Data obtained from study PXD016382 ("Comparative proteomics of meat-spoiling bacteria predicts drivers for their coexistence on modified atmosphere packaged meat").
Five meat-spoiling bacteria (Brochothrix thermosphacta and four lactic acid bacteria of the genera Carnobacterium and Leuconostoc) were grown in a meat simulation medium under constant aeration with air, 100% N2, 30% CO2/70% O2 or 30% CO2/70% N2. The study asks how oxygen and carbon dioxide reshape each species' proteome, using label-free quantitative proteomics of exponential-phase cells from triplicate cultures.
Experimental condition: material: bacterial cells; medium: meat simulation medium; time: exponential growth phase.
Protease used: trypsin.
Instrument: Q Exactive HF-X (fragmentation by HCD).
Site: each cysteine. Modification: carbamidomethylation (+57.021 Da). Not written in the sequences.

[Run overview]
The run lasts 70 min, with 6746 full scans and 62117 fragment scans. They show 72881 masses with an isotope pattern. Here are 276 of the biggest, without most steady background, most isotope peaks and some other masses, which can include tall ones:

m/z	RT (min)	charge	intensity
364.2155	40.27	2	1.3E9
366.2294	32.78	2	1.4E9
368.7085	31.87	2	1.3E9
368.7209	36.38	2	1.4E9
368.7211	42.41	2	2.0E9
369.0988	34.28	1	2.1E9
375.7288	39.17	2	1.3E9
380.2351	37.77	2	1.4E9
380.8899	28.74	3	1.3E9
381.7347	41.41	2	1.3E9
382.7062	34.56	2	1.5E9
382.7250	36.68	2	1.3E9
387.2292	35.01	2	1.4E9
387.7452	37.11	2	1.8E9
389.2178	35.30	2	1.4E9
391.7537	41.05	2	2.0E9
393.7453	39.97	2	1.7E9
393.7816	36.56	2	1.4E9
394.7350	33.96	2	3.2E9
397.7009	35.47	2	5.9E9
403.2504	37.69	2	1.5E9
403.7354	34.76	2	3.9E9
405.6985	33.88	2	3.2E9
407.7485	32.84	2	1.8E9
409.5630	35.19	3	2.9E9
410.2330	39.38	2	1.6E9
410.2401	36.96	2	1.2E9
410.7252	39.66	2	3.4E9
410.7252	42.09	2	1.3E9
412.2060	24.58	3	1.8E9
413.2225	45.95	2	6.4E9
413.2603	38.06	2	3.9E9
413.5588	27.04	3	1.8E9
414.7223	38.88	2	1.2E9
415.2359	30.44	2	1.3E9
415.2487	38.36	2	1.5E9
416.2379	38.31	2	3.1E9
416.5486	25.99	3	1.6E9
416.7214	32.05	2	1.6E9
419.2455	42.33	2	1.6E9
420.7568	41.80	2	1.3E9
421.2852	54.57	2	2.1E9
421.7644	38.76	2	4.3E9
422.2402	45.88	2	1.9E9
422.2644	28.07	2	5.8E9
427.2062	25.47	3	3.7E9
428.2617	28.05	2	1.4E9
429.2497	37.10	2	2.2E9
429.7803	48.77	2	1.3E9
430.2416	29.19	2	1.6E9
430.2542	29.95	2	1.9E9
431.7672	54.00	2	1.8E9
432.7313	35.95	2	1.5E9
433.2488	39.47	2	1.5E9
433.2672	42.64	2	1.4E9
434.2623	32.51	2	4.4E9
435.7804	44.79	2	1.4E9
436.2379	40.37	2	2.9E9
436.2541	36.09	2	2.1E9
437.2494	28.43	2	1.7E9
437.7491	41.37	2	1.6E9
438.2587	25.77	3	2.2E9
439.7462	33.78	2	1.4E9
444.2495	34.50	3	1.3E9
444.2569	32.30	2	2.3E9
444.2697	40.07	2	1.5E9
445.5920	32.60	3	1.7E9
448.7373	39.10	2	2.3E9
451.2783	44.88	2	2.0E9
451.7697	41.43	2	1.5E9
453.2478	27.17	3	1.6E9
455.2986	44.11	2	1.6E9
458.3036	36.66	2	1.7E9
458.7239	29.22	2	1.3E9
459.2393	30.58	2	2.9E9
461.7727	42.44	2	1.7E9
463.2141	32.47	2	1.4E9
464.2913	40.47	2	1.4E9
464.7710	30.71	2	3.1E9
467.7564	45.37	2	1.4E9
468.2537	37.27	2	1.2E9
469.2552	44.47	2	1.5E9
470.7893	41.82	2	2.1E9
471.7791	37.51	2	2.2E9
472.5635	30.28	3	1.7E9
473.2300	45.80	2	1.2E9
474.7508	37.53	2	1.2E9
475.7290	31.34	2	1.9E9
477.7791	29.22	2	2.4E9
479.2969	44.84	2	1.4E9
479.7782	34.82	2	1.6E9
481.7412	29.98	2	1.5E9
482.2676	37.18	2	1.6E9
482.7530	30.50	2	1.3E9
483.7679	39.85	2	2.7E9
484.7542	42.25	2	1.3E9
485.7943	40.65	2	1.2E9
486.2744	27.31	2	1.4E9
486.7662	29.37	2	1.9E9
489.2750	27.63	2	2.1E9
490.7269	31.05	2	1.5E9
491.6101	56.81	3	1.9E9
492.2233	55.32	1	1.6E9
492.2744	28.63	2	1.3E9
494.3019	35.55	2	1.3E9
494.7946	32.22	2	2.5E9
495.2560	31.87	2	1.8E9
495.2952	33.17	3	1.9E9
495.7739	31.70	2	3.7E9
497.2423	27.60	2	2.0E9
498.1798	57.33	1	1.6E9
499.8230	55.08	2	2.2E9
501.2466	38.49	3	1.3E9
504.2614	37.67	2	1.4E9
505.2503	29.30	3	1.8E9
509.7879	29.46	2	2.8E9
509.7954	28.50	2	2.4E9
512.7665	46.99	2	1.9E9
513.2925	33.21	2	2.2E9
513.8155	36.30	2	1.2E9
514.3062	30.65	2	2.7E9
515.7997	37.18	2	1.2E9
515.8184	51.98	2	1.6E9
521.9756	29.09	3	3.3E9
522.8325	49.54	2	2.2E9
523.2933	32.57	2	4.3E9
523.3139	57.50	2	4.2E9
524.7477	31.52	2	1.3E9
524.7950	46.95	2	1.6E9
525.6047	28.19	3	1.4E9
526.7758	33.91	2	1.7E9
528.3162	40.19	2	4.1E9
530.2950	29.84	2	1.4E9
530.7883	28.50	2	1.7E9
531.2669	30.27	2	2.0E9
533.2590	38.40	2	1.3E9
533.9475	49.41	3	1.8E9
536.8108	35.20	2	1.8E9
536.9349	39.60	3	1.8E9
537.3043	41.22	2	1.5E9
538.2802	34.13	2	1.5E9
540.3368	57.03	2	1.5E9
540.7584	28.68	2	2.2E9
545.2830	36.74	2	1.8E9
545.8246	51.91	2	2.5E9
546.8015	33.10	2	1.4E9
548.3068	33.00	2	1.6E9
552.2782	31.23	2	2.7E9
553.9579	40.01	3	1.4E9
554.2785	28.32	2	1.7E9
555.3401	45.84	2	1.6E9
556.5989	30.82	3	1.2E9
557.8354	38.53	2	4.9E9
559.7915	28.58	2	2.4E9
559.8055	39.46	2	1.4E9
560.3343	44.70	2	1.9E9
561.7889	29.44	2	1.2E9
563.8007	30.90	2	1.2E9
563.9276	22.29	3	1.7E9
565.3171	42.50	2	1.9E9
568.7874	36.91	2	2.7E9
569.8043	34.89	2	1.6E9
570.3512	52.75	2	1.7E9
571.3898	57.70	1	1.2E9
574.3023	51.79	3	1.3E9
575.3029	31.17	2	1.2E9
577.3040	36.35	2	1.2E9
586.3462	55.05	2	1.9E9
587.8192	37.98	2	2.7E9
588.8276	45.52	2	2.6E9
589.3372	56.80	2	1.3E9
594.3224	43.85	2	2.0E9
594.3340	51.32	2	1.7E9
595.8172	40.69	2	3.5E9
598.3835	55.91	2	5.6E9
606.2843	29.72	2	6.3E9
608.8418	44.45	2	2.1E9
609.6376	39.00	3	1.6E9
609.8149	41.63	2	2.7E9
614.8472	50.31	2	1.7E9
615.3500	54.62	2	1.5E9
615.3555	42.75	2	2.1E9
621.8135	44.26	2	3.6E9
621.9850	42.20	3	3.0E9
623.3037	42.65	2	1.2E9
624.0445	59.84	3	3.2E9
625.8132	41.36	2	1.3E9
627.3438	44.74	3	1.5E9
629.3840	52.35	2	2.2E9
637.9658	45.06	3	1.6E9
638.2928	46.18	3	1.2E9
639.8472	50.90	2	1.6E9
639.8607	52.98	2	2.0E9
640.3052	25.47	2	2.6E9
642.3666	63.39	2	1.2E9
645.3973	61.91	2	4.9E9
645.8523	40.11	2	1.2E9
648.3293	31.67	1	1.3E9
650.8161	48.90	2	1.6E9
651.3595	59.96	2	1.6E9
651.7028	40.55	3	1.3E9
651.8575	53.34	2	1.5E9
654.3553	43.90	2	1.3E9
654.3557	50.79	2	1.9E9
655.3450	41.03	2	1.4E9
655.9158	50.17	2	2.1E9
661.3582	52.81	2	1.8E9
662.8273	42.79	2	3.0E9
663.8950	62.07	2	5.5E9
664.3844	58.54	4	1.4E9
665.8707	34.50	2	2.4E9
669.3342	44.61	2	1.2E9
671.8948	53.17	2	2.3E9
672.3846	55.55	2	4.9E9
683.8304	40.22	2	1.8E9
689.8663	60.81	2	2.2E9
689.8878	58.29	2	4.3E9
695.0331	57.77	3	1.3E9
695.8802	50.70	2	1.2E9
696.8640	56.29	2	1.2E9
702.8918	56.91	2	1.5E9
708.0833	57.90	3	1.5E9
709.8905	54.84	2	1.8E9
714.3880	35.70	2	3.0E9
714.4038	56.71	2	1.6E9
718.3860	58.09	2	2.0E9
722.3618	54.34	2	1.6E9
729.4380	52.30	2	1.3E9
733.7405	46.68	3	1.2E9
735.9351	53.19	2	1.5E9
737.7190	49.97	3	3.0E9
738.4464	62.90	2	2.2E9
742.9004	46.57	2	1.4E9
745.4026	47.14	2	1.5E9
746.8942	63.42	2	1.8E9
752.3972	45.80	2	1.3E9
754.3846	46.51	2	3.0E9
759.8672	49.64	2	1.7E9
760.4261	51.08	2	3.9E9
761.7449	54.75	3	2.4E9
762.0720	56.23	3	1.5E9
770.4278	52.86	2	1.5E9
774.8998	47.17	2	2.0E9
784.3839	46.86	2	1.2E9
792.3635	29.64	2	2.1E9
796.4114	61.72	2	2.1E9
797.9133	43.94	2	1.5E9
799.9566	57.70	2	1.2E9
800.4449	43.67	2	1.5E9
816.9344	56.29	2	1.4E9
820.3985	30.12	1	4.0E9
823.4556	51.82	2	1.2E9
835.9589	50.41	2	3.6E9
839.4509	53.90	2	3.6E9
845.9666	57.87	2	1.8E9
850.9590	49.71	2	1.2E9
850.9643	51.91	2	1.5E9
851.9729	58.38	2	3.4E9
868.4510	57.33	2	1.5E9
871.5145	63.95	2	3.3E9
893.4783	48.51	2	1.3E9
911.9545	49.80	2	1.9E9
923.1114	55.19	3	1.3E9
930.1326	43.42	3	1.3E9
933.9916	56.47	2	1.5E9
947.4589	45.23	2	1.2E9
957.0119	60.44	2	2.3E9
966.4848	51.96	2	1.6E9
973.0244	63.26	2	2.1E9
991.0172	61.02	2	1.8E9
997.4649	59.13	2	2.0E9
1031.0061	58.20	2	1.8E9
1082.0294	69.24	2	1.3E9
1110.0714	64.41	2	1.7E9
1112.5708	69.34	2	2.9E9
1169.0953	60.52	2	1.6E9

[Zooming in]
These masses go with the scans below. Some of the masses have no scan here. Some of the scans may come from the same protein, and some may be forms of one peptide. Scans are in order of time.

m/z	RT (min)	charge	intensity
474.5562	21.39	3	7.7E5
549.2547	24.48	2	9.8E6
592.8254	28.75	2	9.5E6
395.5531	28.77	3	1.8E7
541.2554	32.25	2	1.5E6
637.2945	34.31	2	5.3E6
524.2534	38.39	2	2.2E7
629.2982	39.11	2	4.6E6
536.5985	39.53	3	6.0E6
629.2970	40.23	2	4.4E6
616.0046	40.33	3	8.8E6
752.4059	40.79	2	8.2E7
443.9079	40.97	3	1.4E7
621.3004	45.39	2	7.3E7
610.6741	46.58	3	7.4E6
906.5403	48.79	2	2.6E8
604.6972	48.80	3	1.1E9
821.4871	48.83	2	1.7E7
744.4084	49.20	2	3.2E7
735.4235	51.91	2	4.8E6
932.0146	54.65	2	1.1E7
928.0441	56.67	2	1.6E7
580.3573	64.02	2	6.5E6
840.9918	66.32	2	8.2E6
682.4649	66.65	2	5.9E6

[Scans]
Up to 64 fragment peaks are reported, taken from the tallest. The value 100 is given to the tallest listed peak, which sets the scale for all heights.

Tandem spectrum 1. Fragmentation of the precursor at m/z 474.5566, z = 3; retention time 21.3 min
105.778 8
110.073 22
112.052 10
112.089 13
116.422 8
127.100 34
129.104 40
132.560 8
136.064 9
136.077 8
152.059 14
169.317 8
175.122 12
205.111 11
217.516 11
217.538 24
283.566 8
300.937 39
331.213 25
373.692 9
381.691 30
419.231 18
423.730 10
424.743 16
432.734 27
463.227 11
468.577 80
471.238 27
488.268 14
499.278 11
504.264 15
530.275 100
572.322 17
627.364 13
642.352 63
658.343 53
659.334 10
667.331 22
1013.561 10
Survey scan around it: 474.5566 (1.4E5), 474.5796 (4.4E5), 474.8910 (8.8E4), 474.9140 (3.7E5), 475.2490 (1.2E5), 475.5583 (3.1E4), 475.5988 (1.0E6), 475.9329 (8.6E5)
Likeliest peptide: unknown

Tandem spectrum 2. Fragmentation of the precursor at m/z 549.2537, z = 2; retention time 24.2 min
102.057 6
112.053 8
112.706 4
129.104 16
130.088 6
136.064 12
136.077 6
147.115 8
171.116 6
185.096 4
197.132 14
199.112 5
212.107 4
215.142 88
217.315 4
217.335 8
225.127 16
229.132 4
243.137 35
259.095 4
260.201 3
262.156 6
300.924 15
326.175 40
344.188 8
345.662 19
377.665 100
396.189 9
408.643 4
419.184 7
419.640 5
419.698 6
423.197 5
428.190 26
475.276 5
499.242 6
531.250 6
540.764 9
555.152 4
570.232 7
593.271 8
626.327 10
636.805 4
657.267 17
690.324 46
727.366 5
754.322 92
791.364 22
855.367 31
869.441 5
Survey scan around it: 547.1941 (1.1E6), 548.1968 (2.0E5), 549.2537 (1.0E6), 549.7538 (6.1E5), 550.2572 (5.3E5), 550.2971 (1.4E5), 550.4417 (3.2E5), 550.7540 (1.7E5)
Likeliest peptide: EITPSM(+15.99)M(+15.99)EK
Certainty: 99%
Source protein: Large ribosomal subunit protein uL5 (rplE, A0A2R7ZU81)
Annotation: a1 = 102.057, y1-H2O = 129.104, y1-NH3 = 130.088, y1 = 147.115, internal TP-CO = 171.116, internal PS = 185.096, internal TP = 199.112, a2 = 215.142, b2-H2O = 225.127, b2 = 243.137, b3-H2O = 326.175, b3 = 344.188, y6-CH4SO++ = 345.662, y6++ = 377.665, y7-CH4SO++ = 396.189, y7-H2O++ = 419.184, y3 = 423.197, y7++ = 428.190, y4 = 570.232, y5-CH4SO = 593.271, y5 = 657.267, y6-CH4SO = 690.324, y6 = 754.322, y7 = 855.367

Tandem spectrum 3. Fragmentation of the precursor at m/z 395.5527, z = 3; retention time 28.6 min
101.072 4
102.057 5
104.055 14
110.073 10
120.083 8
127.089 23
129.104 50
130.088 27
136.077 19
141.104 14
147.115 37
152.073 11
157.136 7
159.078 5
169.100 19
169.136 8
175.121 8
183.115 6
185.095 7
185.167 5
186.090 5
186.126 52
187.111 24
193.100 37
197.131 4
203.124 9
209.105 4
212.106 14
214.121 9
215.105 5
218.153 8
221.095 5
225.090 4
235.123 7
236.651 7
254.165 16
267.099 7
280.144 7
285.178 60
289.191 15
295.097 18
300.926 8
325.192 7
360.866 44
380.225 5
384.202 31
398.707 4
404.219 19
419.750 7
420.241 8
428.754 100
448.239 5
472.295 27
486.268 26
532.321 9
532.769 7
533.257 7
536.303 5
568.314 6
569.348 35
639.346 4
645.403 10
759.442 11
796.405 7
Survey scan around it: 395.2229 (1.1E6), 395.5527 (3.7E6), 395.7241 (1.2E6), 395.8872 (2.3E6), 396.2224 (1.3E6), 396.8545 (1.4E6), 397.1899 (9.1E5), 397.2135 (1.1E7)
Likeliest peptide: NVDPNLKDAAK
Certainty: 99%
Source protein: ABC transporter permease (CKN69_10935, A0A2R8A0P7)
Annotation: y1-H2O = 129.104, y1-NH3 = 130.088, y1 = 147.115, a2 = 186.126, b2 = 214.121, y2 = 218.153, y3 = 289.191, internal PNL = 325.192, y7++ = 380.225, y4 = 404.219, y8-H2O++ = 419.750, y8-NH3++ = 420.241, y8++ = 428.754, y9++ = 486.268, y5 = 532.321, internal PNLKD = 568.314, y6 = 645.403, y7 = 759.442

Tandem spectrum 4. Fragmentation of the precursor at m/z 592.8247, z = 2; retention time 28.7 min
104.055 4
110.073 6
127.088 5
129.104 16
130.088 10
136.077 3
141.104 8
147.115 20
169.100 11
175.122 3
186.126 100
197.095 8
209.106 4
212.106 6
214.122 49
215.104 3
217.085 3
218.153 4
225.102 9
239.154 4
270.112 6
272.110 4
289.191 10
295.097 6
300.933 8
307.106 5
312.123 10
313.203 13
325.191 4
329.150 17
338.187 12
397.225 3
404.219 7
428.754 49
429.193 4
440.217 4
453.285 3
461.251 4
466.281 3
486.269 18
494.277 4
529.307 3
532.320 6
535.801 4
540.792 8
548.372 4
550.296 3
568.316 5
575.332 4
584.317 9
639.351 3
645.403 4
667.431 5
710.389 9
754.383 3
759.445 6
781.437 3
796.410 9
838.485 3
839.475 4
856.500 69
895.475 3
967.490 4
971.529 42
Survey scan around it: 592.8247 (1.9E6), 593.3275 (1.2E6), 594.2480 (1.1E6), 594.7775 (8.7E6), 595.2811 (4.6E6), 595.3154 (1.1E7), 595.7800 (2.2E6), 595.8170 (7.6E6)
The same neutral mass as scan 3, at another charge and at about the same time. Shared peaks include scan 3's y2, y3, y4, y5, y6, y7, y8++ and y9++.
Likeliest peptide: NVDPNLKDAAK
Certainty: 99%
Source protein: ABC transporter permease (CKN69_10935, A0A2R8A0P7)
Annotation: y1-H2O = 129.104, y1-NH3 = 130.088, y1 = 147.115, a2 = 186.126, b2-NH3 = 197.095, internal PN = 212.106, b2 = 214.122, internal VD = 215.104, y2 = 218.153, y3 = 289.191, b3-NH3 = 312.123, internal PNL = 325.191, b3 = 329.150, y4 = 404.219, y8++ = 428.754, b8-NH3++ = 440.217, internal PNLK = 453.285, y9++ = 486.269, y5 = 532.320, y10++ = 535.801, internal PNLKD = 568.316, p-NH3++ = 584.317, internal PNLKDA = 639.351, y6 = 645.403, y7 = 759.445, b7 = 781.437, y8-H2O = 838.485, y8-NH3 = 839.475, y8 = 856.500, b9 = 967.490, y9 = 971.529

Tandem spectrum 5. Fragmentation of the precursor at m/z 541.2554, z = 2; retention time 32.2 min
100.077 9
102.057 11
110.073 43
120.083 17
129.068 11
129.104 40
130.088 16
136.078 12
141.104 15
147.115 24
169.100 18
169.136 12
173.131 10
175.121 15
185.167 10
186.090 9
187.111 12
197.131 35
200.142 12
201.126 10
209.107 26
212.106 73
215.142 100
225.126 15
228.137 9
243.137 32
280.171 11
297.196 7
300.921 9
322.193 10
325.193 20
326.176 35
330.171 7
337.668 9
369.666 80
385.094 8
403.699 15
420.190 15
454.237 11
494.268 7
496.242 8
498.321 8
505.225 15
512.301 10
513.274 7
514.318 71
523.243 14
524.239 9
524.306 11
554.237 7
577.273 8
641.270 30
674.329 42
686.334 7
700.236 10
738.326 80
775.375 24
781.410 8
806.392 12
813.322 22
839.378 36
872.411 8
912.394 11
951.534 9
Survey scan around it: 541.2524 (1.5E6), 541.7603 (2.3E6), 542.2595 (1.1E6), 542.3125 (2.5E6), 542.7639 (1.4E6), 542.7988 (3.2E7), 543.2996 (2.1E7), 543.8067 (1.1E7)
Relative to scan 2, this peptide measures about 16.00 Da lighter. Recurring here: that scan's b2 and y1. Moved by the same mass, divided by the ion's charge: scan 2's y4 to 554.237, y5 to 641.270, y6 to 738.326, y6++ to 369.666, y7 to 839.378.
Likeliest peptide: EITPSMM(+15.99)EK
Certainty: 55%
Next best: EITPSM(+15.99)MEK [45%]
Positional isomers that this scan does not fully resolve.
Source protein: Large ribosomal subunit protein uL5 (rplE, A0A2R7ZU81)
Annotation (best match): a1 = 102.057, y1-H2O = 129.104, y1-NH3 = 130.088, y1 = 147.115, a2 = 215.142, b2-H2O = 225.126, b2 = 243.137, b3-H2O = 326.176, y6-CH4SO++ = 337.668, y6++ = 369.666, y7++ = 420.190, y4 = 554.237, y5-CH4SO = 577.273, y5 = 641.270, y6-CH4SO = 674.329, y6 = 738.326, y7-CH4SO = 775.375, y7 = 839.378

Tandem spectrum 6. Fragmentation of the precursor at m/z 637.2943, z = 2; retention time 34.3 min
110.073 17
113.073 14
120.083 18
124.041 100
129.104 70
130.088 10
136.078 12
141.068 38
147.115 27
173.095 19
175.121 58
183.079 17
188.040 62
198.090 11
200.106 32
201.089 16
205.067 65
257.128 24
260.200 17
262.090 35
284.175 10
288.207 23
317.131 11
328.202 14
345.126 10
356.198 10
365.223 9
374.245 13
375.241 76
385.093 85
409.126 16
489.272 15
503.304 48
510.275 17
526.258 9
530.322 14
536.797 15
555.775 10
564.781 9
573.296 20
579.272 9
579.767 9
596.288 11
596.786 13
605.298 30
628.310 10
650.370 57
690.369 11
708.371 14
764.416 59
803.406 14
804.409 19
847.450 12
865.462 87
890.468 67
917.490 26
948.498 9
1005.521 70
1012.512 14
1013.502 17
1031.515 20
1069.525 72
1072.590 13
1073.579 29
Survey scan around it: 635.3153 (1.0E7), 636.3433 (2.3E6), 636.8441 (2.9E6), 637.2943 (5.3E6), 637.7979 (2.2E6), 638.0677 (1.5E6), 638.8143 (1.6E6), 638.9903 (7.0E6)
Likeliest peptide: GM(+15.99)GM(+15.99)TNFQSIR
Certainty: 99%
Source protein: ABC transporter permease (CKN69_10935, A0A2R8A0P7)
Annotation: imm. F = 120.083, b2-CH4SO = 141.068, y1 = 175.121, b3-CH4SO = 198.090, b2 = 205.067, b3 = 262.090, y2 = 288.207, b4-CH4SO = 345.126, y3 = 375.241, b4 = 409.126, y4 = 503.304, y9-H2O++ = 526.258, p-CH4SO++ = 605.298, y5 = 650.370, y6 = 764.416, y7-H2O = 847.450, y7 = 865.462, y8-CH4SO = 948.498, y9-CH4SO = 1005.521, y8 = 1012.512, y9 = 1069.525

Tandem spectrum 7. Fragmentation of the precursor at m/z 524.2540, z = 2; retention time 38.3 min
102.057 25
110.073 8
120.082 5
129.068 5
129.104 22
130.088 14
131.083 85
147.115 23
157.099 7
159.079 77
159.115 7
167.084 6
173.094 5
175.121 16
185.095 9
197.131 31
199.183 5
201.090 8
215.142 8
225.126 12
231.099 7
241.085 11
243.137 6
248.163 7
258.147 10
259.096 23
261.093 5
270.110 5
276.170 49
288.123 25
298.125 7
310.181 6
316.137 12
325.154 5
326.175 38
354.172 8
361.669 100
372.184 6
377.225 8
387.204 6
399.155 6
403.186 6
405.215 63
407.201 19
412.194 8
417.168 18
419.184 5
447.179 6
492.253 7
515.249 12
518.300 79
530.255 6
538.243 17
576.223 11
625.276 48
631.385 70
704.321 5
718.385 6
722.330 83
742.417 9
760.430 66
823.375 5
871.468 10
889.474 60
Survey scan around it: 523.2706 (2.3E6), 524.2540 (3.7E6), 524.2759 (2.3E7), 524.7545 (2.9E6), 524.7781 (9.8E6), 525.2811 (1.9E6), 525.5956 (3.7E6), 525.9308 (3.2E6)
Compared with scan 2, this peptide measures about 50.00 Da lighter. Shared peaks include scan 2's b2 and y1. Moved by the same mass, divided by the ion's charge: that scan's y7++ to 403.186.
Likeliest peptide: EIT(-18.01)PSMMEK
Certainty: 50%
Next best: E(-18.01)ITPSMMEK [35%]
Positional isomers that this scan does not fully resolve.
Source protein: Large ribosomal subunit protein uL5 (rplE, A0A2R7ZU81)
Annotation (best match): a1 = 102.057, y1-H2O = 129.104, y1-NH3 = 130.088, y1 = 147.115, a2 = 215.142, b2-H2O = 225.126, b2 = 243.137, y2-H2O = 258.147, internal PSM-H2O = 298.125, internal PSM = 316.137, b3 = 326.175, y6++ = 361.669, y7++ = 403.186, b4-H2O = 405.215, y3 = 407.201, internal PSMM = 447.179, b5-H2O = 492.253, p-H2O++ = 515.249, y4 = 538.243, internal PSMME = 576.223, y5 = 625.276, y6-H2O = 704.321, y6 = 722.330

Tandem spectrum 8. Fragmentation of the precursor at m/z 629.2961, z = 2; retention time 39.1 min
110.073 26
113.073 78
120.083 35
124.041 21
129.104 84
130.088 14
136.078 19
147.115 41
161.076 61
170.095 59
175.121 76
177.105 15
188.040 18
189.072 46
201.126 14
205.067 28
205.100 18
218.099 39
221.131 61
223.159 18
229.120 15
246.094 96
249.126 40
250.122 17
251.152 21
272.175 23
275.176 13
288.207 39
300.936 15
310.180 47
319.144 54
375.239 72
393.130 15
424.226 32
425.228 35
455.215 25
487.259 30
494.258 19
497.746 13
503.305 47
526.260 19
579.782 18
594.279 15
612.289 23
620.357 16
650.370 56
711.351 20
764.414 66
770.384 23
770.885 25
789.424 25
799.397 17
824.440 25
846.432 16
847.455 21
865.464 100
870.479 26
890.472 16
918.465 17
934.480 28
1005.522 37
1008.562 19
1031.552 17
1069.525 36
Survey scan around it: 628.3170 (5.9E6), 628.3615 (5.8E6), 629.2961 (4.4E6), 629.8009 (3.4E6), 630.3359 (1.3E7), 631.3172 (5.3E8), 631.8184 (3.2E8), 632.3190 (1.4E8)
Relative to scan 6, this peptide measures about 16.00 Da lighter. The peaks in common include that scan's y1, y2, y3, y4, y5, y6, y7 and y9. Shifted by that mass: scan 6's b2 to 189.072, b3 to 246.094, b4 to 393.130.
Likeliest peptide: GMGM(+15.99)TNFQSIR
Certainty: 98%
Source protein: ABC transporter permease (CKN69_10935, A0A2R8A0P7)
Annotation: imm. F = 120.083, a2 = 161.076, y1 = 175.121, b2 = 189.072, a3 = 218.099, b3 = 246.094, y2 = 288.207, y3 = 375.239, b4 = 393.130, y7-H2O++ = 424.226, y8-H2O++ = 497.746, y4 = 503.305, y9-H2O++ = 526.260, y5 = 650.370, y6 = 764.414, y7-H2O = 847.455, y7 = 865.464, y9-CH4SO = 1005.522, y9 = 1069.525
Probable second peptide in the scan: TFAIISHPDAGK (2+, m/z 628.84): y1 = 147.115, b2 = 249.126, y3 = 275.176, y5 = 487.259, y7 = 711.351, y8 = 824.440, y10 = 1008.562

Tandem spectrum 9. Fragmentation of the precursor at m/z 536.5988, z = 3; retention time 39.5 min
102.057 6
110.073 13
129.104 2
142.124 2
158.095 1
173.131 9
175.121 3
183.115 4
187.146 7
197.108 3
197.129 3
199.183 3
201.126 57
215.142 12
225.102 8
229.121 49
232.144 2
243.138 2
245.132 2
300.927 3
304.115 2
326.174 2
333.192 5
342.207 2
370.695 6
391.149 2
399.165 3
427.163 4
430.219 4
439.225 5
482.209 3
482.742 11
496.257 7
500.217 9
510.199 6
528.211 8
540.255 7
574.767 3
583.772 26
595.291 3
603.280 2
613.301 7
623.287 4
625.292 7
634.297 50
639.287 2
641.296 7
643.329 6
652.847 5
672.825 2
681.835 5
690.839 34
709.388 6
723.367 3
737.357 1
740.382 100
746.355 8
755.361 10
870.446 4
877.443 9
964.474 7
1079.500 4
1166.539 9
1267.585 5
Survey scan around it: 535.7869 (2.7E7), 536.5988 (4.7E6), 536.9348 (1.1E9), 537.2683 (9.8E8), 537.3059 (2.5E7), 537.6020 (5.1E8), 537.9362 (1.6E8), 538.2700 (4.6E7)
Likeliest peptide: no peptide assigned

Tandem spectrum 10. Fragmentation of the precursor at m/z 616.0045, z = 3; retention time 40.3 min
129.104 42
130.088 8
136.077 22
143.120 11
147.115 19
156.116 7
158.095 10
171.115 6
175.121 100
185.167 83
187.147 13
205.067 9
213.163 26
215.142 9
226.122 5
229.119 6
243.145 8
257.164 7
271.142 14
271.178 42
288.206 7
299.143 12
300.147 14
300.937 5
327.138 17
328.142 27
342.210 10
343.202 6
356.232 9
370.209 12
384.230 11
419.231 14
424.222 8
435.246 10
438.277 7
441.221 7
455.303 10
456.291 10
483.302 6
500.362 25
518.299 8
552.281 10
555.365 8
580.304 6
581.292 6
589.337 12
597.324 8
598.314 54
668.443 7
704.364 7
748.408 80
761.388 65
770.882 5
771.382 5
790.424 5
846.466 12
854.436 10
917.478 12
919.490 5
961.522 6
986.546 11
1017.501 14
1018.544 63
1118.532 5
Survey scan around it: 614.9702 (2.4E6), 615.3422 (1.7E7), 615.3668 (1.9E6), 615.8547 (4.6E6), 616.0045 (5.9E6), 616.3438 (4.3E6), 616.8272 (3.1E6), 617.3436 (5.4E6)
Likeliest peptide: VDKIVINM(+15.99)GVGDAVSNAK
Certainty: 99%
Source protein: Large ribosomal subunit protein uL5 (rplE, A0A2R7ZU81)
Annotation: y1-H2O = 129.104, y1-NH3 = 130.088, y1 = 147.115, b3 = 343.202, y4 = 419.231, b4-H2O = 438.277, b4 = 456.291, y5 = 518.299, y6 = 589.337, b6 = 668.443, y7 = 704.364, y8 = 761.388, y10 = 917.478, b9 = 986.546

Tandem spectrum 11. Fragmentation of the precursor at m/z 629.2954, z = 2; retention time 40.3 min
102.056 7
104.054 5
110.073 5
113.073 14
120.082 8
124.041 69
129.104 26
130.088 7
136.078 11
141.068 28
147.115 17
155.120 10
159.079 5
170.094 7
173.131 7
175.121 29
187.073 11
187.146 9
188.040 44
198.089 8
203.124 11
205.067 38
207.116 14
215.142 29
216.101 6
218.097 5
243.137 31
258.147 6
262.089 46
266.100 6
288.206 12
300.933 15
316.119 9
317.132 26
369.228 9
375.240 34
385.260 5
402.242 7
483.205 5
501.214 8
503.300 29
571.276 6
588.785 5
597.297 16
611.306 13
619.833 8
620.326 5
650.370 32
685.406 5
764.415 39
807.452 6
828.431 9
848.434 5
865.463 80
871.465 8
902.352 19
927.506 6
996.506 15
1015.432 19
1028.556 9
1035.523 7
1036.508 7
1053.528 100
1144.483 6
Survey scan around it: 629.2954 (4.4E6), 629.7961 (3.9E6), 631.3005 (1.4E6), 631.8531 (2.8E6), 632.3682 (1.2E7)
Same precursor as scan 8. A modification may sit on another residue here, which would move the fragments between the two sites. Recurring here: scan 8's y1, y2, y3, y4, y5, y6 and y7.
Likeliest peptide: GM(+15.99)GMTNFQSIR
Certainty: 99%
Source protein: ABC transporter permease (CKN69_10935, A0A2R8A0P7)
Annotation: imm. M = 104.054, imm. F = 120.082, b2-CH4SO = 141.068, y1 = 175.121, b3-CH4SO = 198.089, b2 = 205.067, internal TN = 216.101, b3 = 262.089, y2 = 288.206, y3 = 375.240, y4 = 503.300, p-CH4SO++ = 597.297, y5 = 650.370, y6 = 764.415, y7-NH3 = 848.434, y7 = 865.463, y8 = 996.506, y9-H2O = 1035.523, y9-NH3 = 1036.508, y9 = 1053.528

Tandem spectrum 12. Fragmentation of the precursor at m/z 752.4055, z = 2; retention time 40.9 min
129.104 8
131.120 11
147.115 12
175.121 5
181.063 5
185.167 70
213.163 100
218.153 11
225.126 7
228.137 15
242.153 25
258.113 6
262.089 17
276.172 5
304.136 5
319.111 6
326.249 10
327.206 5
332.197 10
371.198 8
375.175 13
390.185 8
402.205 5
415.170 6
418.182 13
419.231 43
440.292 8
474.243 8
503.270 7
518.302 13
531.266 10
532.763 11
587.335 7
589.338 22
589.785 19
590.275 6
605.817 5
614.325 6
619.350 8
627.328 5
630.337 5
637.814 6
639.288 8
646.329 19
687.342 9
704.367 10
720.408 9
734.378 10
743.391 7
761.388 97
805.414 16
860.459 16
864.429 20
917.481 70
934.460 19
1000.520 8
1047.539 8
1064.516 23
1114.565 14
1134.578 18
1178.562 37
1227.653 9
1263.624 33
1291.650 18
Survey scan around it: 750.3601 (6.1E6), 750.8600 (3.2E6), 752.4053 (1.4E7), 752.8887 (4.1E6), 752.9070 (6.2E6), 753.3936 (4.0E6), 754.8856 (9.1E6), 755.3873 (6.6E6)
Relative to scan 10, this peptide measures about 342.20 Da lighter. Recurring here: scan 10's y1, y4, y5, y6, y7, y8 and y10. Moved by the same mass: scan 10's b6 to 326.249 (b3 here).
Likeliest peptide: IVINM(+15.99)GVGDAVSNAK
Certainty: 99%
Source protein: Large ribosomal subunit protein uL5 (rplE, A0A2R7ZU81)
Annotation: y1-H2O = 129.104, y1 = 147.115, a2 = 185.167, b2 = 213.163, y2 = 218.153, internal IN = 228.137, internal NM(+15.99) = 262.089, internal M(+15.99)GV = 304.136, internal NM(+15.99)G = 319.111, b3 = 326.249, internal VIN = 327.206, y3 = 332.197, internal INM(+15.99) = 375.175, y4-NH3 = 402.205, internal NM(+15.99)GV = 418.182, y4 = 419.231, b4 = 440.292, internal VINM(+15.99) = 474.243, y5 = 518.302, y11++ = 532.763, b5 = 587.335, y6 = 589.338, y12++ = 589.785, y13-CH4SO++ = 614.325, b6-NH3 = 627.328, y13-NH3++ = 637.814, y13++ = 646.329, y7-NH3 = 687.342, y7 = 704.367, p-CH4SO++ = 720.408, y8 = 761.388, y9 = 860.459, y10 = 917.481, y11-CH4SO = 1000.520, y11 = 1064.516, y12-CH4SO = 1114.565, y12 = 1178.562, y13-CH4SO = 1227.653, y13 = 1291.650
Probable second peptide in the scan: IQESLEADTIETR (2+, m/z 752.88): y1 = 175.121, b2 = 242.153, y2 = 276.172, b3 = 371.198, y5 = 619.350, y6 = 734.378, y7 = 805.414, y8 = 934.460, y9 = 1047.539, y10 = 1134.578, y11 = 1263.624

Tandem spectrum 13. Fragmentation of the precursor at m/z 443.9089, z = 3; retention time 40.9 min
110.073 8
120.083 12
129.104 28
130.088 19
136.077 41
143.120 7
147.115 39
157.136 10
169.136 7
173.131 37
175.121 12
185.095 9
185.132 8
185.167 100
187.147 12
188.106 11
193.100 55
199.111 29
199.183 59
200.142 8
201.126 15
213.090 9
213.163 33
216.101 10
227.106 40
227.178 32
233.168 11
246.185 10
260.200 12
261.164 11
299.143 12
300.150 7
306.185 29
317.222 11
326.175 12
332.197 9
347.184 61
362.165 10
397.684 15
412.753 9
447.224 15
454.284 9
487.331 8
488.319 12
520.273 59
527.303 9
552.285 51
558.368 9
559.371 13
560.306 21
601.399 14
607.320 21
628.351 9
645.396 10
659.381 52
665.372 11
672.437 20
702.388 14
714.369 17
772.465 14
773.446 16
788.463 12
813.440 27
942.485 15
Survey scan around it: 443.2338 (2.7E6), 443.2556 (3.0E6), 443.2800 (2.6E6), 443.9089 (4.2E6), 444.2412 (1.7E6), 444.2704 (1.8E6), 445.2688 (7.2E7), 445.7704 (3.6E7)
Likeliest peptide: no confident match

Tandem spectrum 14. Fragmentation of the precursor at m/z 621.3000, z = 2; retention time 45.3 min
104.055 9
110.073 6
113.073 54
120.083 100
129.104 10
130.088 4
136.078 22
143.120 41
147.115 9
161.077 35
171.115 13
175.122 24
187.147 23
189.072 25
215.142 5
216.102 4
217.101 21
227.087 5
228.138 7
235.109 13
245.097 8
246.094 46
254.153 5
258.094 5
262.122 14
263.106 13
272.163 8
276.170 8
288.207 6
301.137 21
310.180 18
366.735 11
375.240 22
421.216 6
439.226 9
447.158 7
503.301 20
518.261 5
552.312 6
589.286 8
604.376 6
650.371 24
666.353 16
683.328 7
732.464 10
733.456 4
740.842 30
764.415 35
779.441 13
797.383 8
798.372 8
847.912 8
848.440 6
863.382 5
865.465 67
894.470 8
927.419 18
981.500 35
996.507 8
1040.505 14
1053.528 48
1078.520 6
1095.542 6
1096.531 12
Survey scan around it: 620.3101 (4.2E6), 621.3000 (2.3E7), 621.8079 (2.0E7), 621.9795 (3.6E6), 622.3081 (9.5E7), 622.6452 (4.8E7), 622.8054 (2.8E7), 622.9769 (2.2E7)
Compared with scan 11, this peptide measures about 15.99 Da lighter. Shared peaks include that scan's y2, y3, y4, y5, y6, y7, y8 and y9. Moved by the same mass: scan 11's b2 to 189.072, b3 to 246.094.
Likeliest peptide: GMGMTNFQSIR
Certainty: 99%
Source protein: ABC transporter permease (CKN69_10935, A0A2R8A0P7)
Annotation: imm. M = 104.055, imm. F = 120.083, a2 = 161.077, y1 = 175.122, b2 = 189.072, internal TN = 216.102, b3 = 246.094, y2 = 288.207, y3 = 375.240, y4 = 503.301, y9-H2O++ = 518.261, y5 = 650.371, y6 = 764.415, y7-NH3 = 848.440, y7 = 865.465, y8 = 996.507, y9 = 1053.528
Probable second peptide in the scan: FNSDINLEYK (2+, m/z 621.81): y1 = 147.115, b2 = 262.122, y2 = 310.180, y3 = 439.226, y4 = 552.312, y5 = 666.353, y6 = 779.441, y7 = 894.470, y8 = 981.500, y9 = 1095.542

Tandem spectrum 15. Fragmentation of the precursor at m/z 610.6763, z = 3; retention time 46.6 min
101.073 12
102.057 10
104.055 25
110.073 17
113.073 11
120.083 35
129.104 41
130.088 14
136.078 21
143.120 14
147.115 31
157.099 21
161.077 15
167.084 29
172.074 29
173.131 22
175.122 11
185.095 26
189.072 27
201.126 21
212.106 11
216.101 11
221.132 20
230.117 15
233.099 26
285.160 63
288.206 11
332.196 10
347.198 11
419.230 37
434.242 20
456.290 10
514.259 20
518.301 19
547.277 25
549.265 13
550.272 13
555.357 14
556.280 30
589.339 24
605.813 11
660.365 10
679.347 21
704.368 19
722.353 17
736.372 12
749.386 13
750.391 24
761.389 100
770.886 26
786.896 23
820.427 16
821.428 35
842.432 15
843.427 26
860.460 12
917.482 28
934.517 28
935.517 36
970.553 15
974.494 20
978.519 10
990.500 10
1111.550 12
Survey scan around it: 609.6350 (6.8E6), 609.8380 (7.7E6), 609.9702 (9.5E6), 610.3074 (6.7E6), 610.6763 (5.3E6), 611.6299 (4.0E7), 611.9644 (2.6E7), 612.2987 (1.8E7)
Compared with scan 10, this peptide measures about 15.98 Da lighter. Recurring here: scan 10's b4, y1, y4, y5, y6, y7, y8 and y10. Moved by the same mass: scan 10's b9 to 970.553.
Likeliest peptide: VDKIVINMGVGDAVSNAK
Certainty: 99%
Source protein: Large ribosomal subunit protein uL5 (rplE, A0A2R7ZU81)
Annotation: imm. M = 104.055, y1-H2O = 129.104, y1-NH3 = 130.088, y1 = 147.115, y2-NH3 = 201.126, y3 = 332.196, y4 = 419.230, b4 = 456.290, y5 = 518.301, b5 = 555.357, y6 = 589.339, y14-NH3++ = 679.347, y7 = 704.368, y8 = 761.389, y9-NH3 = 843.427, y9 = 860.460, y10 = 917.482, b9 = 970.553

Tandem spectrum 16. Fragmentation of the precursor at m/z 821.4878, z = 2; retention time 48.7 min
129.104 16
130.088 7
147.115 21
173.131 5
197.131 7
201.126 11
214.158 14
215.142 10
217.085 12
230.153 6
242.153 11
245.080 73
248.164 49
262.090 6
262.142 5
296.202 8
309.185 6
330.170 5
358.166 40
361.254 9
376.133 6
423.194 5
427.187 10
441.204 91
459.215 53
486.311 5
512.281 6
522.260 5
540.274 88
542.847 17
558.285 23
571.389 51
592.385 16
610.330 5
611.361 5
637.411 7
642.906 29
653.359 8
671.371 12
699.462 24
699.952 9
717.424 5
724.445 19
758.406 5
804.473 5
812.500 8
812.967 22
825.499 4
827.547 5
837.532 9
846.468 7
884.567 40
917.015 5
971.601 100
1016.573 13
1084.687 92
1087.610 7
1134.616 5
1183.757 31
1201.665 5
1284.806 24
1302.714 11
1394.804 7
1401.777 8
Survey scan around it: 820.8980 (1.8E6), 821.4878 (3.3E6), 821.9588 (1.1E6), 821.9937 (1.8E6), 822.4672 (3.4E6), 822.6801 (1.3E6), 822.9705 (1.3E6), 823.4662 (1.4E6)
Likeliest peptide: DELTVISGQKPLITK
Certainty: 99%
Source protein: Large ribosomal subunit protein uL5 (rplE, A0A2R7ZU81)
Annotation: y1-H2O = 129.104, y1-NH3 = 130.088, y1 = 147.115, internal TV-CO = 173.131, internal LT-H2O = 197.131, internal TV = 201.126, internal LT = 215.142, a2 = 217.085, y2-H2O = 230.153, b2 = 245.080, y2 = 248.164, a3 = 330.170, b3 = 358.166, y3 = 361.254, b4-H2O = 441.204, b4 = 459.215, b5-H2O = 540.274, y10++ = 542.847, b5 = 558.285, y5 = 571.389, y11++ = 592.385, y12++ = 642.906, b6-H2O = 653.359, b6 = 671.371, b7 = 758.406, p-NH3++ = 812.967, y7 = 827.547, y8 = 884.567, y9 = 971.601, y10 = 1084.687, y11 = 1183.757, y12 = 1284.806, b13 = 1394.804

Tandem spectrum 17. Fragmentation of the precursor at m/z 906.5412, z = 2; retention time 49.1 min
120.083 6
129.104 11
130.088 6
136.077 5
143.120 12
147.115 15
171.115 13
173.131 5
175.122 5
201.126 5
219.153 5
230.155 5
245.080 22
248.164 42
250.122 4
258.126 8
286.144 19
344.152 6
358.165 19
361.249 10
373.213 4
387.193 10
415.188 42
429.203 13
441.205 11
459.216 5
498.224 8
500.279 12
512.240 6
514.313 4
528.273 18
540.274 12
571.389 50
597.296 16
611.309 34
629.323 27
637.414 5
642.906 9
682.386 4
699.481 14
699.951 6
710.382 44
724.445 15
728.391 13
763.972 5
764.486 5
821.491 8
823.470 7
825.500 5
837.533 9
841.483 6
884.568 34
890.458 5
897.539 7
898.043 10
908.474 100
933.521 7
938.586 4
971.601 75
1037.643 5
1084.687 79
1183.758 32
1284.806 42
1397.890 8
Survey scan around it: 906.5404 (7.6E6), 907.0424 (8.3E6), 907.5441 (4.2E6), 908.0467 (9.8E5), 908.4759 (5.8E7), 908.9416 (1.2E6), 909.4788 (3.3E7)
Relative to scan 16, the neutral mass is about 170.11 Da heavier. Shared peaks include scan 16's y3, y5, y8, y9, y10, y11, y12 and y12++. Moved by the same mass: that scan's b2 to 415.188 (b4 here), b3 to 528.273 (b5 here), b4 to 629.323 (b6 here), b5 to 728.391 (b7 here), b6 to 841.483 (b8 here).
Likeliest peptide: AVDELTVISGQKPLITK
Certainty: 99%
Source protein: Large ribosomal subunit protein uL5 (rplE, A0A2R7ZU81)
Annotation: y1-H2O = 129.104, y1-NH3 = 130.088, a2 = 143.120, y1 = 147.115, b2 = 171.115, internal TV-CO = 173.131, internal TV = 201.126, y2-H2O = 230.155, internal DE = 245.080, y2 = 248.164, b3 = 286.144, internal VDE = 344.152, internal DEL = 358.165, y3 = 361.249, a4 = 387.193, b4 = 415.188, internal DELT = 459.216, a5 = 500.279, b5 = 528.273, y5 = 571.389, b6-H2O = 611.309, b6 = 629.323, y12++ = 642.906, y6 = 699.481, b7-H2O = 710.382, b7 = 728.391, y14++ = 763.972, y15++ = 821.491, b8-H2O = 823.470, b8 = 841.483, y8 = 884.568, p-H2O++ = 897.539, p-H2O++ 13C = 898.043, y9 = 971.601, y10 = 1084.687, y11 = 1183.758, y12 = 1284.806, y13 = 1397.890

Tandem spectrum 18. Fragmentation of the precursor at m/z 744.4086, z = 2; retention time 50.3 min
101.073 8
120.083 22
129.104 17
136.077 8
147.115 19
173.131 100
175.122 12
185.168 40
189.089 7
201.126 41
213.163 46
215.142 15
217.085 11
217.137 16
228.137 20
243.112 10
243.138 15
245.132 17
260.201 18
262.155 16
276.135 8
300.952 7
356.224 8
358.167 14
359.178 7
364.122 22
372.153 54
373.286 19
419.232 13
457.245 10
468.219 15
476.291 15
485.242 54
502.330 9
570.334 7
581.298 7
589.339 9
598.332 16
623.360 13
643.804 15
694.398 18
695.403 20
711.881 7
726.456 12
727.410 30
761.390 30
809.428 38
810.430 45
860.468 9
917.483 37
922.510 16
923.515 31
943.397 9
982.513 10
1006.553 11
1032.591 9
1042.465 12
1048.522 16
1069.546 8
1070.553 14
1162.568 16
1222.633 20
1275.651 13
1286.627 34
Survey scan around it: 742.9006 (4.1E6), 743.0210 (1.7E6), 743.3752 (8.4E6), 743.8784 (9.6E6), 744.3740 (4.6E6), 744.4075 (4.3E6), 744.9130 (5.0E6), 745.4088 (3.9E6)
Against scan 12, this peptide measures about 15.99 Da lighter. Recurring here: that scan's b2, y1, y4, y6, y8 and y10. Moved by the same mass: that scan's y11 to 1048.522, y12 to 1162.568, y13 to 1275.651.
Likeliest peptide: IVINMGVGDAVSNAK
Certainty: 99%
Source protein: Large ribosomal subunit protein uL5 (rplE, A0A2R7ZU81)
Annotation: y1-H2O = 129.104, y1 = 147.115, a2 = 185.168, y2-NH3 = 201.126, b2 = 213.163, internal INM = 359.178, y4 = 419.232, y6 = 589.339, y8 = 761.390, y10 = 917.483, y11 = 1048.522, y12 = 1162.568, y13 = 1275.651
Probable second peptide in the scan: TVSEM(+15.99)IDAFTISR (2+, m/z 743.38): y1 = 175.122, y2 = 262.155, y4 = 476.291, y5 = 623.360, y6 = 694.398, y7 = 809.428, y8 = 922.510, y9 = 1069.546

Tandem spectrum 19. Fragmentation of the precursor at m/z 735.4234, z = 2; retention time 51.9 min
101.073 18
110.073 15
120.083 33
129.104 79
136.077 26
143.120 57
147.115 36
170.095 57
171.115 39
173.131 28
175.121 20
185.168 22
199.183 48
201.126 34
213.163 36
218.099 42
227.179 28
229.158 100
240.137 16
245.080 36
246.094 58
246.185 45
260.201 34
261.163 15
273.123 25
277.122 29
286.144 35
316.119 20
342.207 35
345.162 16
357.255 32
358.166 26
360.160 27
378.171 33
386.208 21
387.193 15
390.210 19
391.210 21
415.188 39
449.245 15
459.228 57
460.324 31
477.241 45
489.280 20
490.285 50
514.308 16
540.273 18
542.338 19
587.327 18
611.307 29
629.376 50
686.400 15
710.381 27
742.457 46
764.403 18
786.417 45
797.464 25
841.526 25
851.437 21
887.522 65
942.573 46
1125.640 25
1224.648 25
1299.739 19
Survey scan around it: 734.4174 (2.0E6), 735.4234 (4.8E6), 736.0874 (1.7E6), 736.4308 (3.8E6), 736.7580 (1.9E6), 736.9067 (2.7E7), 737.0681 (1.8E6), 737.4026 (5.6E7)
Compared with scan 17, the neutral mass is about 342.24 Da lighter. The peaks in common include that scan's b2, b3 and b4. Moved by the same mass: scan 17's y5 to 229.158 (y2 here), y6 to 357.255 (y3 here), y8 to 542.338 (y5 here), y9 to 629.376 (y6 here), y10 to 742.457 (y7 here).
Likeliest peptide: AVDELTVISGQKPL
Certainty: 99%
Source protein: Large ribosomal subunit protein uL5 (rplE, A0A2R7ZU81)
Annotation: imm. Q = 101.073, a2 = 143.120, b2 = 171.115, y2 = 229.158, internal SGQ = 273.123, b3 = 286.144, y3 = 357.255, internal DEL = 358.166, internal ISGQ = 386.208, a4 = 387.193, b4 = 415.188, y5 = 542.338, b6-H2O = 611.307, y6 = 629.376, b7-H2O = 710.381, y7 = 742.457, y8 = 841.526, y9 = 942.573, y12 = 1299.739

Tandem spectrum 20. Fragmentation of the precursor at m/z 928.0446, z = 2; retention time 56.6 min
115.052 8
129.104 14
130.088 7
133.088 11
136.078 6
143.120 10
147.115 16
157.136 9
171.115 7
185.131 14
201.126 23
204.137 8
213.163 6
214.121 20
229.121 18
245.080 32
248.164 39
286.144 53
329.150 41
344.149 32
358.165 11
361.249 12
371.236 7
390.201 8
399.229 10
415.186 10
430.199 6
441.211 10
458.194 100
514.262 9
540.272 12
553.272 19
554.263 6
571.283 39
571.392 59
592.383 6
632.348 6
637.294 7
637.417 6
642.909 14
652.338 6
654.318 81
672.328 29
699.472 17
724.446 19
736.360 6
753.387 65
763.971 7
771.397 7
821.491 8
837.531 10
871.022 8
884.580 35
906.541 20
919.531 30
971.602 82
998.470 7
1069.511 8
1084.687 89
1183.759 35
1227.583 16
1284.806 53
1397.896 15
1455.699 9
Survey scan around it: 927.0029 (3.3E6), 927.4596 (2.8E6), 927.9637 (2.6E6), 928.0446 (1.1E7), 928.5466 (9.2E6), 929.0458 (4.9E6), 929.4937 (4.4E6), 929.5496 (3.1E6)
Relative to scan 17, this peptide measures about 43.01 Da heavier. Recurring here: that scan's y9, y10, y11, y12, y12++, y13, y14++ and y15++. Moved by the same mass: scan 17's b2 to 214.121, b3 to 329.150, b4 to 458.194, b5 to 571.283, b6 to 672.328.
Likeliest peptide: (+43.01)-AVDELTVISGQKPLITK
Certainty: 85%
Next best: another sequence or form [15%]
Source protein: Large ribosomal subunit protein uL5 (rplE, A0A2R7ZU81)
Annotation: b1 = 115.052, y1-H2O = 129.104, y1-NH3 = 130.088, y1 = 147.115, internal TV = 201.126, internal VI = 213.163, b2 = 214.121, internal DE = 245.080, y2 = 248.164, b3 = 329.150, internal VDE = 344.149, internal DEL = 358.165, y3 = 361.249, a4 = 430.199, b4 = 458.194, b5-H2O = 553.272, b5 = 571.283, y5 = 571.392, y11++ = 592.383, y12++ = 642.909, b6-H2O = 654.318, b6 = 672.328, b7-H2O = 753.387, y14++ = 763.971, b7 = 771.397, y15++ = 821.491, y16++ = 871.022, p-NH3++ = 919.531, y9 = 971.602, y10 = 1084.687, y11 = 1183.759, y12 = 1284.806, y13 = 1397.896

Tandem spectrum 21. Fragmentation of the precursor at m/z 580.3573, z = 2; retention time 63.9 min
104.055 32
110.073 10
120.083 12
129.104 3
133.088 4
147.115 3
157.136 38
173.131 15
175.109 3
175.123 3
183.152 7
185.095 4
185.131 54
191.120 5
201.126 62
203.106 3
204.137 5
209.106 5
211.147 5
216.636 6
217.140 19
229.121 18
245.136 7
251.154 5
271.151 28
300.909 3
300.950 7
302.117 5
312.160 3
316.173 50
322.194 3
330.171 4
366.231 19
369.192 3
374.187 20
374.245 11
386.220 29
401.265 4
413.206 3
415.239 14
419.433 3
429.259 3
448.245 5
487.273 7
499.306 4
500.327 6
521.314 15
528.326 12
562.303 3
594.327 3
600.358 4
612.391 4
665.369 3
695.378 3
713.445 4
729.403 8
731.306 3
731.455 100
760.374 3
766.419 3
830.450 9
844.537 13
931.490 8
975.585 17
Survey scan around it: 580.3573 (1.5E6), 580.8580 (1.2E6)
Likeliest peptide: ALMIPIFGIGK
Certainty: 99%
Source protein: ABC transporter permease (CKN69_10935, A0A2R8A0P7)
Annotation: imm. M = 104.055, imm. F = 120.083, y1-H2O = 129.104, y1 = 147.115, a2 = 157.136, internal IP-CO = 183.152, b2 = 185.131, y2 = 204.137, internal IP = 211.147, internal LM-CO = 217.140, internal LM = 245.136, b3 = 316.173, y7++ = 366.231, y4 = 374.245, a4 = 401.265, internal PIFG = 415.239, b4 = 429.259, y5 = 521.314, internal PIFGI = 528.326, y7 = 731.455, y8 = 844.537, y9 = 975.585

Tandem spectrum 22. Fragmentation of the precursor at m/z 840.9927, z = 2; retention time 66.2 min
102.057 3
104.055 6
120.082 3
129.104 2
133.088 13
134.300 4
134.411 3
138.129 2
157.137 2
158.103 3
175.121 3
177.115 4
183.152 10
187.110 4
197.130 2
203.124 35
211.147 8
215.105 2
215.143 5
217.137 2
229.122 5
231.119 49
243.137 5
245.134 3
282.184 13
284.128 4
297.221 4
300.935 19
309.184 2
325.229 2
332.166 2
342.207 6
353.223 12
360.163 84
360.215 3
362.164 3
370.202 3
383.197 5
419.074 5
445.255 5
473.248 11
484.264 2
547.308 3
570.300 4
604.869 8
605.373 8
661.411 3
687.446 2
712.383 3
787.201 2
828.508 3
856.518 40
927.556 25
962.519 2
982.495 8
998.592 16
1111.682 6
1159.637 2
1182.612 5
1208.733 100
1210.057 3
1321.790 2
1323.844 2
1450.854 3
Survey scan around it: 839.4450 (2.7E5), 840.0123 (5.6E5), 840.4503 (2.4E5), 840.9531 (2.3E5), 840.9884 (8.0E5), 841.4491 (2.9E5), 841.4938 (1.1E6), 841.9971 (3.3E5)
Likeliest peptide: MVELPLAAPVIMAGIR
Certainty: 99%
Source protein: ABC transporter permease (CKN69_10935, A0A2R8A0P7)
Annotation: imm. E = 102.057, imm. M = 104.055, y1 = 175.121, internal LP-CO = 183.152, internal PV = 197.130, a2 = 203.124, internal LP = 211.147, internal EL-CO = 215.143, internal IM-CO = 217.137, internal VE = 229.122, b2 = 231.119, internal EL = 243.137, internal IM = 245.134, internal PLA = 282.184, a3 = 332.166, internal VEL = 342.207, internal PLAA = 353.223, b3 = 360.163, a4 = 445.255, b4 = 473.248, y5 = 547.308, b5 = 570.300, y12++ = 604.869, y12++ 13C = 605.373, y13++ = 661.411, y8 = 856.518, y9 = 927.556, y10 = 998.592, y11 = 1111.682, y12 = 1208.733, y14 = 1450.854

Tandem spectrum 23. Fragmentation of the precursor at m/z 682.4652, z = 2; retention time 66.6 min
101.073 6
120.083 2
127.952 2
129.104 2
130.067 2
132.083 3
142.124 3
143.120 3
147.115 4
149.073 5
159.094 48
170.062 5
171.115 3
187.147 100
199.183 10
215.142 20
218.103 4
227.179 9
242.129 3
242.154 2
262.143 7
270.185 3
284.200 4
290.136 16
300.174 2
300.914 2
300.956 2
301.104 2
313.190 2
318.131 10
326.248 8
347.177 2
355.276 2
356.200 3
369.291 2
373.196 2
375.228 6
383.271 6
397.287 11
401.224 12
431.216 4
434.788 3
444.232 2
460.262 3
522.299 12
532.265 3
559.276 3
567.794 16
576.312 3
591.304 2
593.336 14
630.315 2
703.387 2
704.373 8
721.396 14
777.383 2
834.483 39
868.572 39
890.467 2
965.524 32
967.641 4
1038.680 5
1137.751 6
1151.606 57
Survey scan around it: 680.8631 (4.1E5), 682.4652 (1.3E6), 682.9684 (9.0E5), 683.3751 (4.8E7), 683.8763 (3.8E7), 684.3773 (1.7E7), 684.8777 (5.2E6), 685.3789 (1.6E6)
Likeliest peptide: IIVAVPLGVLLTR
Certainty: 30%
Next best: ILVAVPLGVLLTR [10%]; another sequence or form [60%]
The I/L forms fit the peaks equally well.
Source protein: ABC transporter permease (CKN69_10935, A0A2R8A0P7), if the peptide is right
Annotation (best match): a2 = 199.183, b2 = 227.179, b3 = 326.248, a4 = 369.291, b4 = 397.287, y8++ = 434.788, y8 = 868.572, y9 = 967.641, y10 = 1038.680, y11 = 1137.751

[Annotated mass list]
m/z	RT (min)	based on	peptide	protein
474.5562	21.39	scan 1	unlabelled	-
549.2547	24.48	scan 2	EITPSM(+15.99)M(+15.99)EK	rplE
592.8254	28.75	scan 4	NVDPNLKDAAK	ABC transporter permease (A0A2R8A0P7)
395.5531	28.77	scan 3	NVDPNLKDAAK	ABC transporter permease (A0A2R8A0P7)
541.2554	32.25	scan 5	EITPSMM(+15.99)EK (site uncertain)	rplE
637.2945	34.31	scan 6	GM(+15.99)GM(+15.99)TNFQSIR	ABC transporter permease (A0A2R8A0P7)
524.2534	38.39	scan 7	EIT(-18.01)PSMMEK (site uncertain)	rplE
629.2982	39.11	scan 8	GMGM(+15.99)TNFQSIR	ABC transporter permease (A0A2R8A0P7)
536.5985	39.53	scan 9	unlabelled	-
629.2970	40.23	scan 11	GM(+15.99)GMTNFQSIR	ABC transporter permease (A0A2R8A0P7)
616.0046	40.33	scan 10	VDKIVINM(+15.99)GVGDAVSNAK	rplE
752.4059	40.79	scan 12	IVINM(+15.99)GVGDAVSNAK	rplE
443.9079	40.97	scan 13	unlabelled	-
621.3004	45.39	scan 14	GMGMTNFQSIR	ABC transporter permease (A0A2R8A0P7)
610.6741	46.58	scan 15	VDKIVINMGVGDAVSNAK	rplE
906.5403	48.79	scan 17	AVDELTVISGQKPLITK	rplE
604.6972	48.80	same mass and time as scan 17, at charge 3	AVDELTVISGQKPLITK	rplE
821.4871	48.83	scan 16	DELTVISGQKPLITK	rplE
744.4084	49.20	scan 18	IVINMGVGDAVSNAK	rplE
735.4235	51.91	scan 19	AVDELTVISGQKPL	rplE
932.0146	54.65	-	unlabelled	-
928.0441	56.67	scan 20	(+43.01)-AVDELTVISGQKPLITK	rplE
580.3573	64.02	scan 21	ALMIPIFGIGK	ABC transporter permease (A0A2R8A0P7)
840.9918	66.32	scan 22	MVELPLAAPVIMAGIR	ABC transporter permease (A0A2R8A0P7)
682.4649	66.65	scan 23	IIVAVPLGVLLTR (only a guess)	ABC transporter permease (A0A2R8A0P7), if the peptide is right

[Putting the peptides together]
- Scans 2, 5, 7, 10, 12, 15, 16, 17, 18, 19 and 20: 6 peptides of Large ribosomal subunit protein uL5 (rplE, A0A2R7ZU81). These scans cover residues 11-19, 31-48 and 53-69 of its 179 residues.
- Scans 3, 4, 6, 8, 11, 14, 21 and 22: 4 peptides of ABC transporter permease (CKN69_10935, A0A2R8A0P7). These scans cover residues 68-78 and 103-140 of its 211 residues. Scan 23 may belong here too.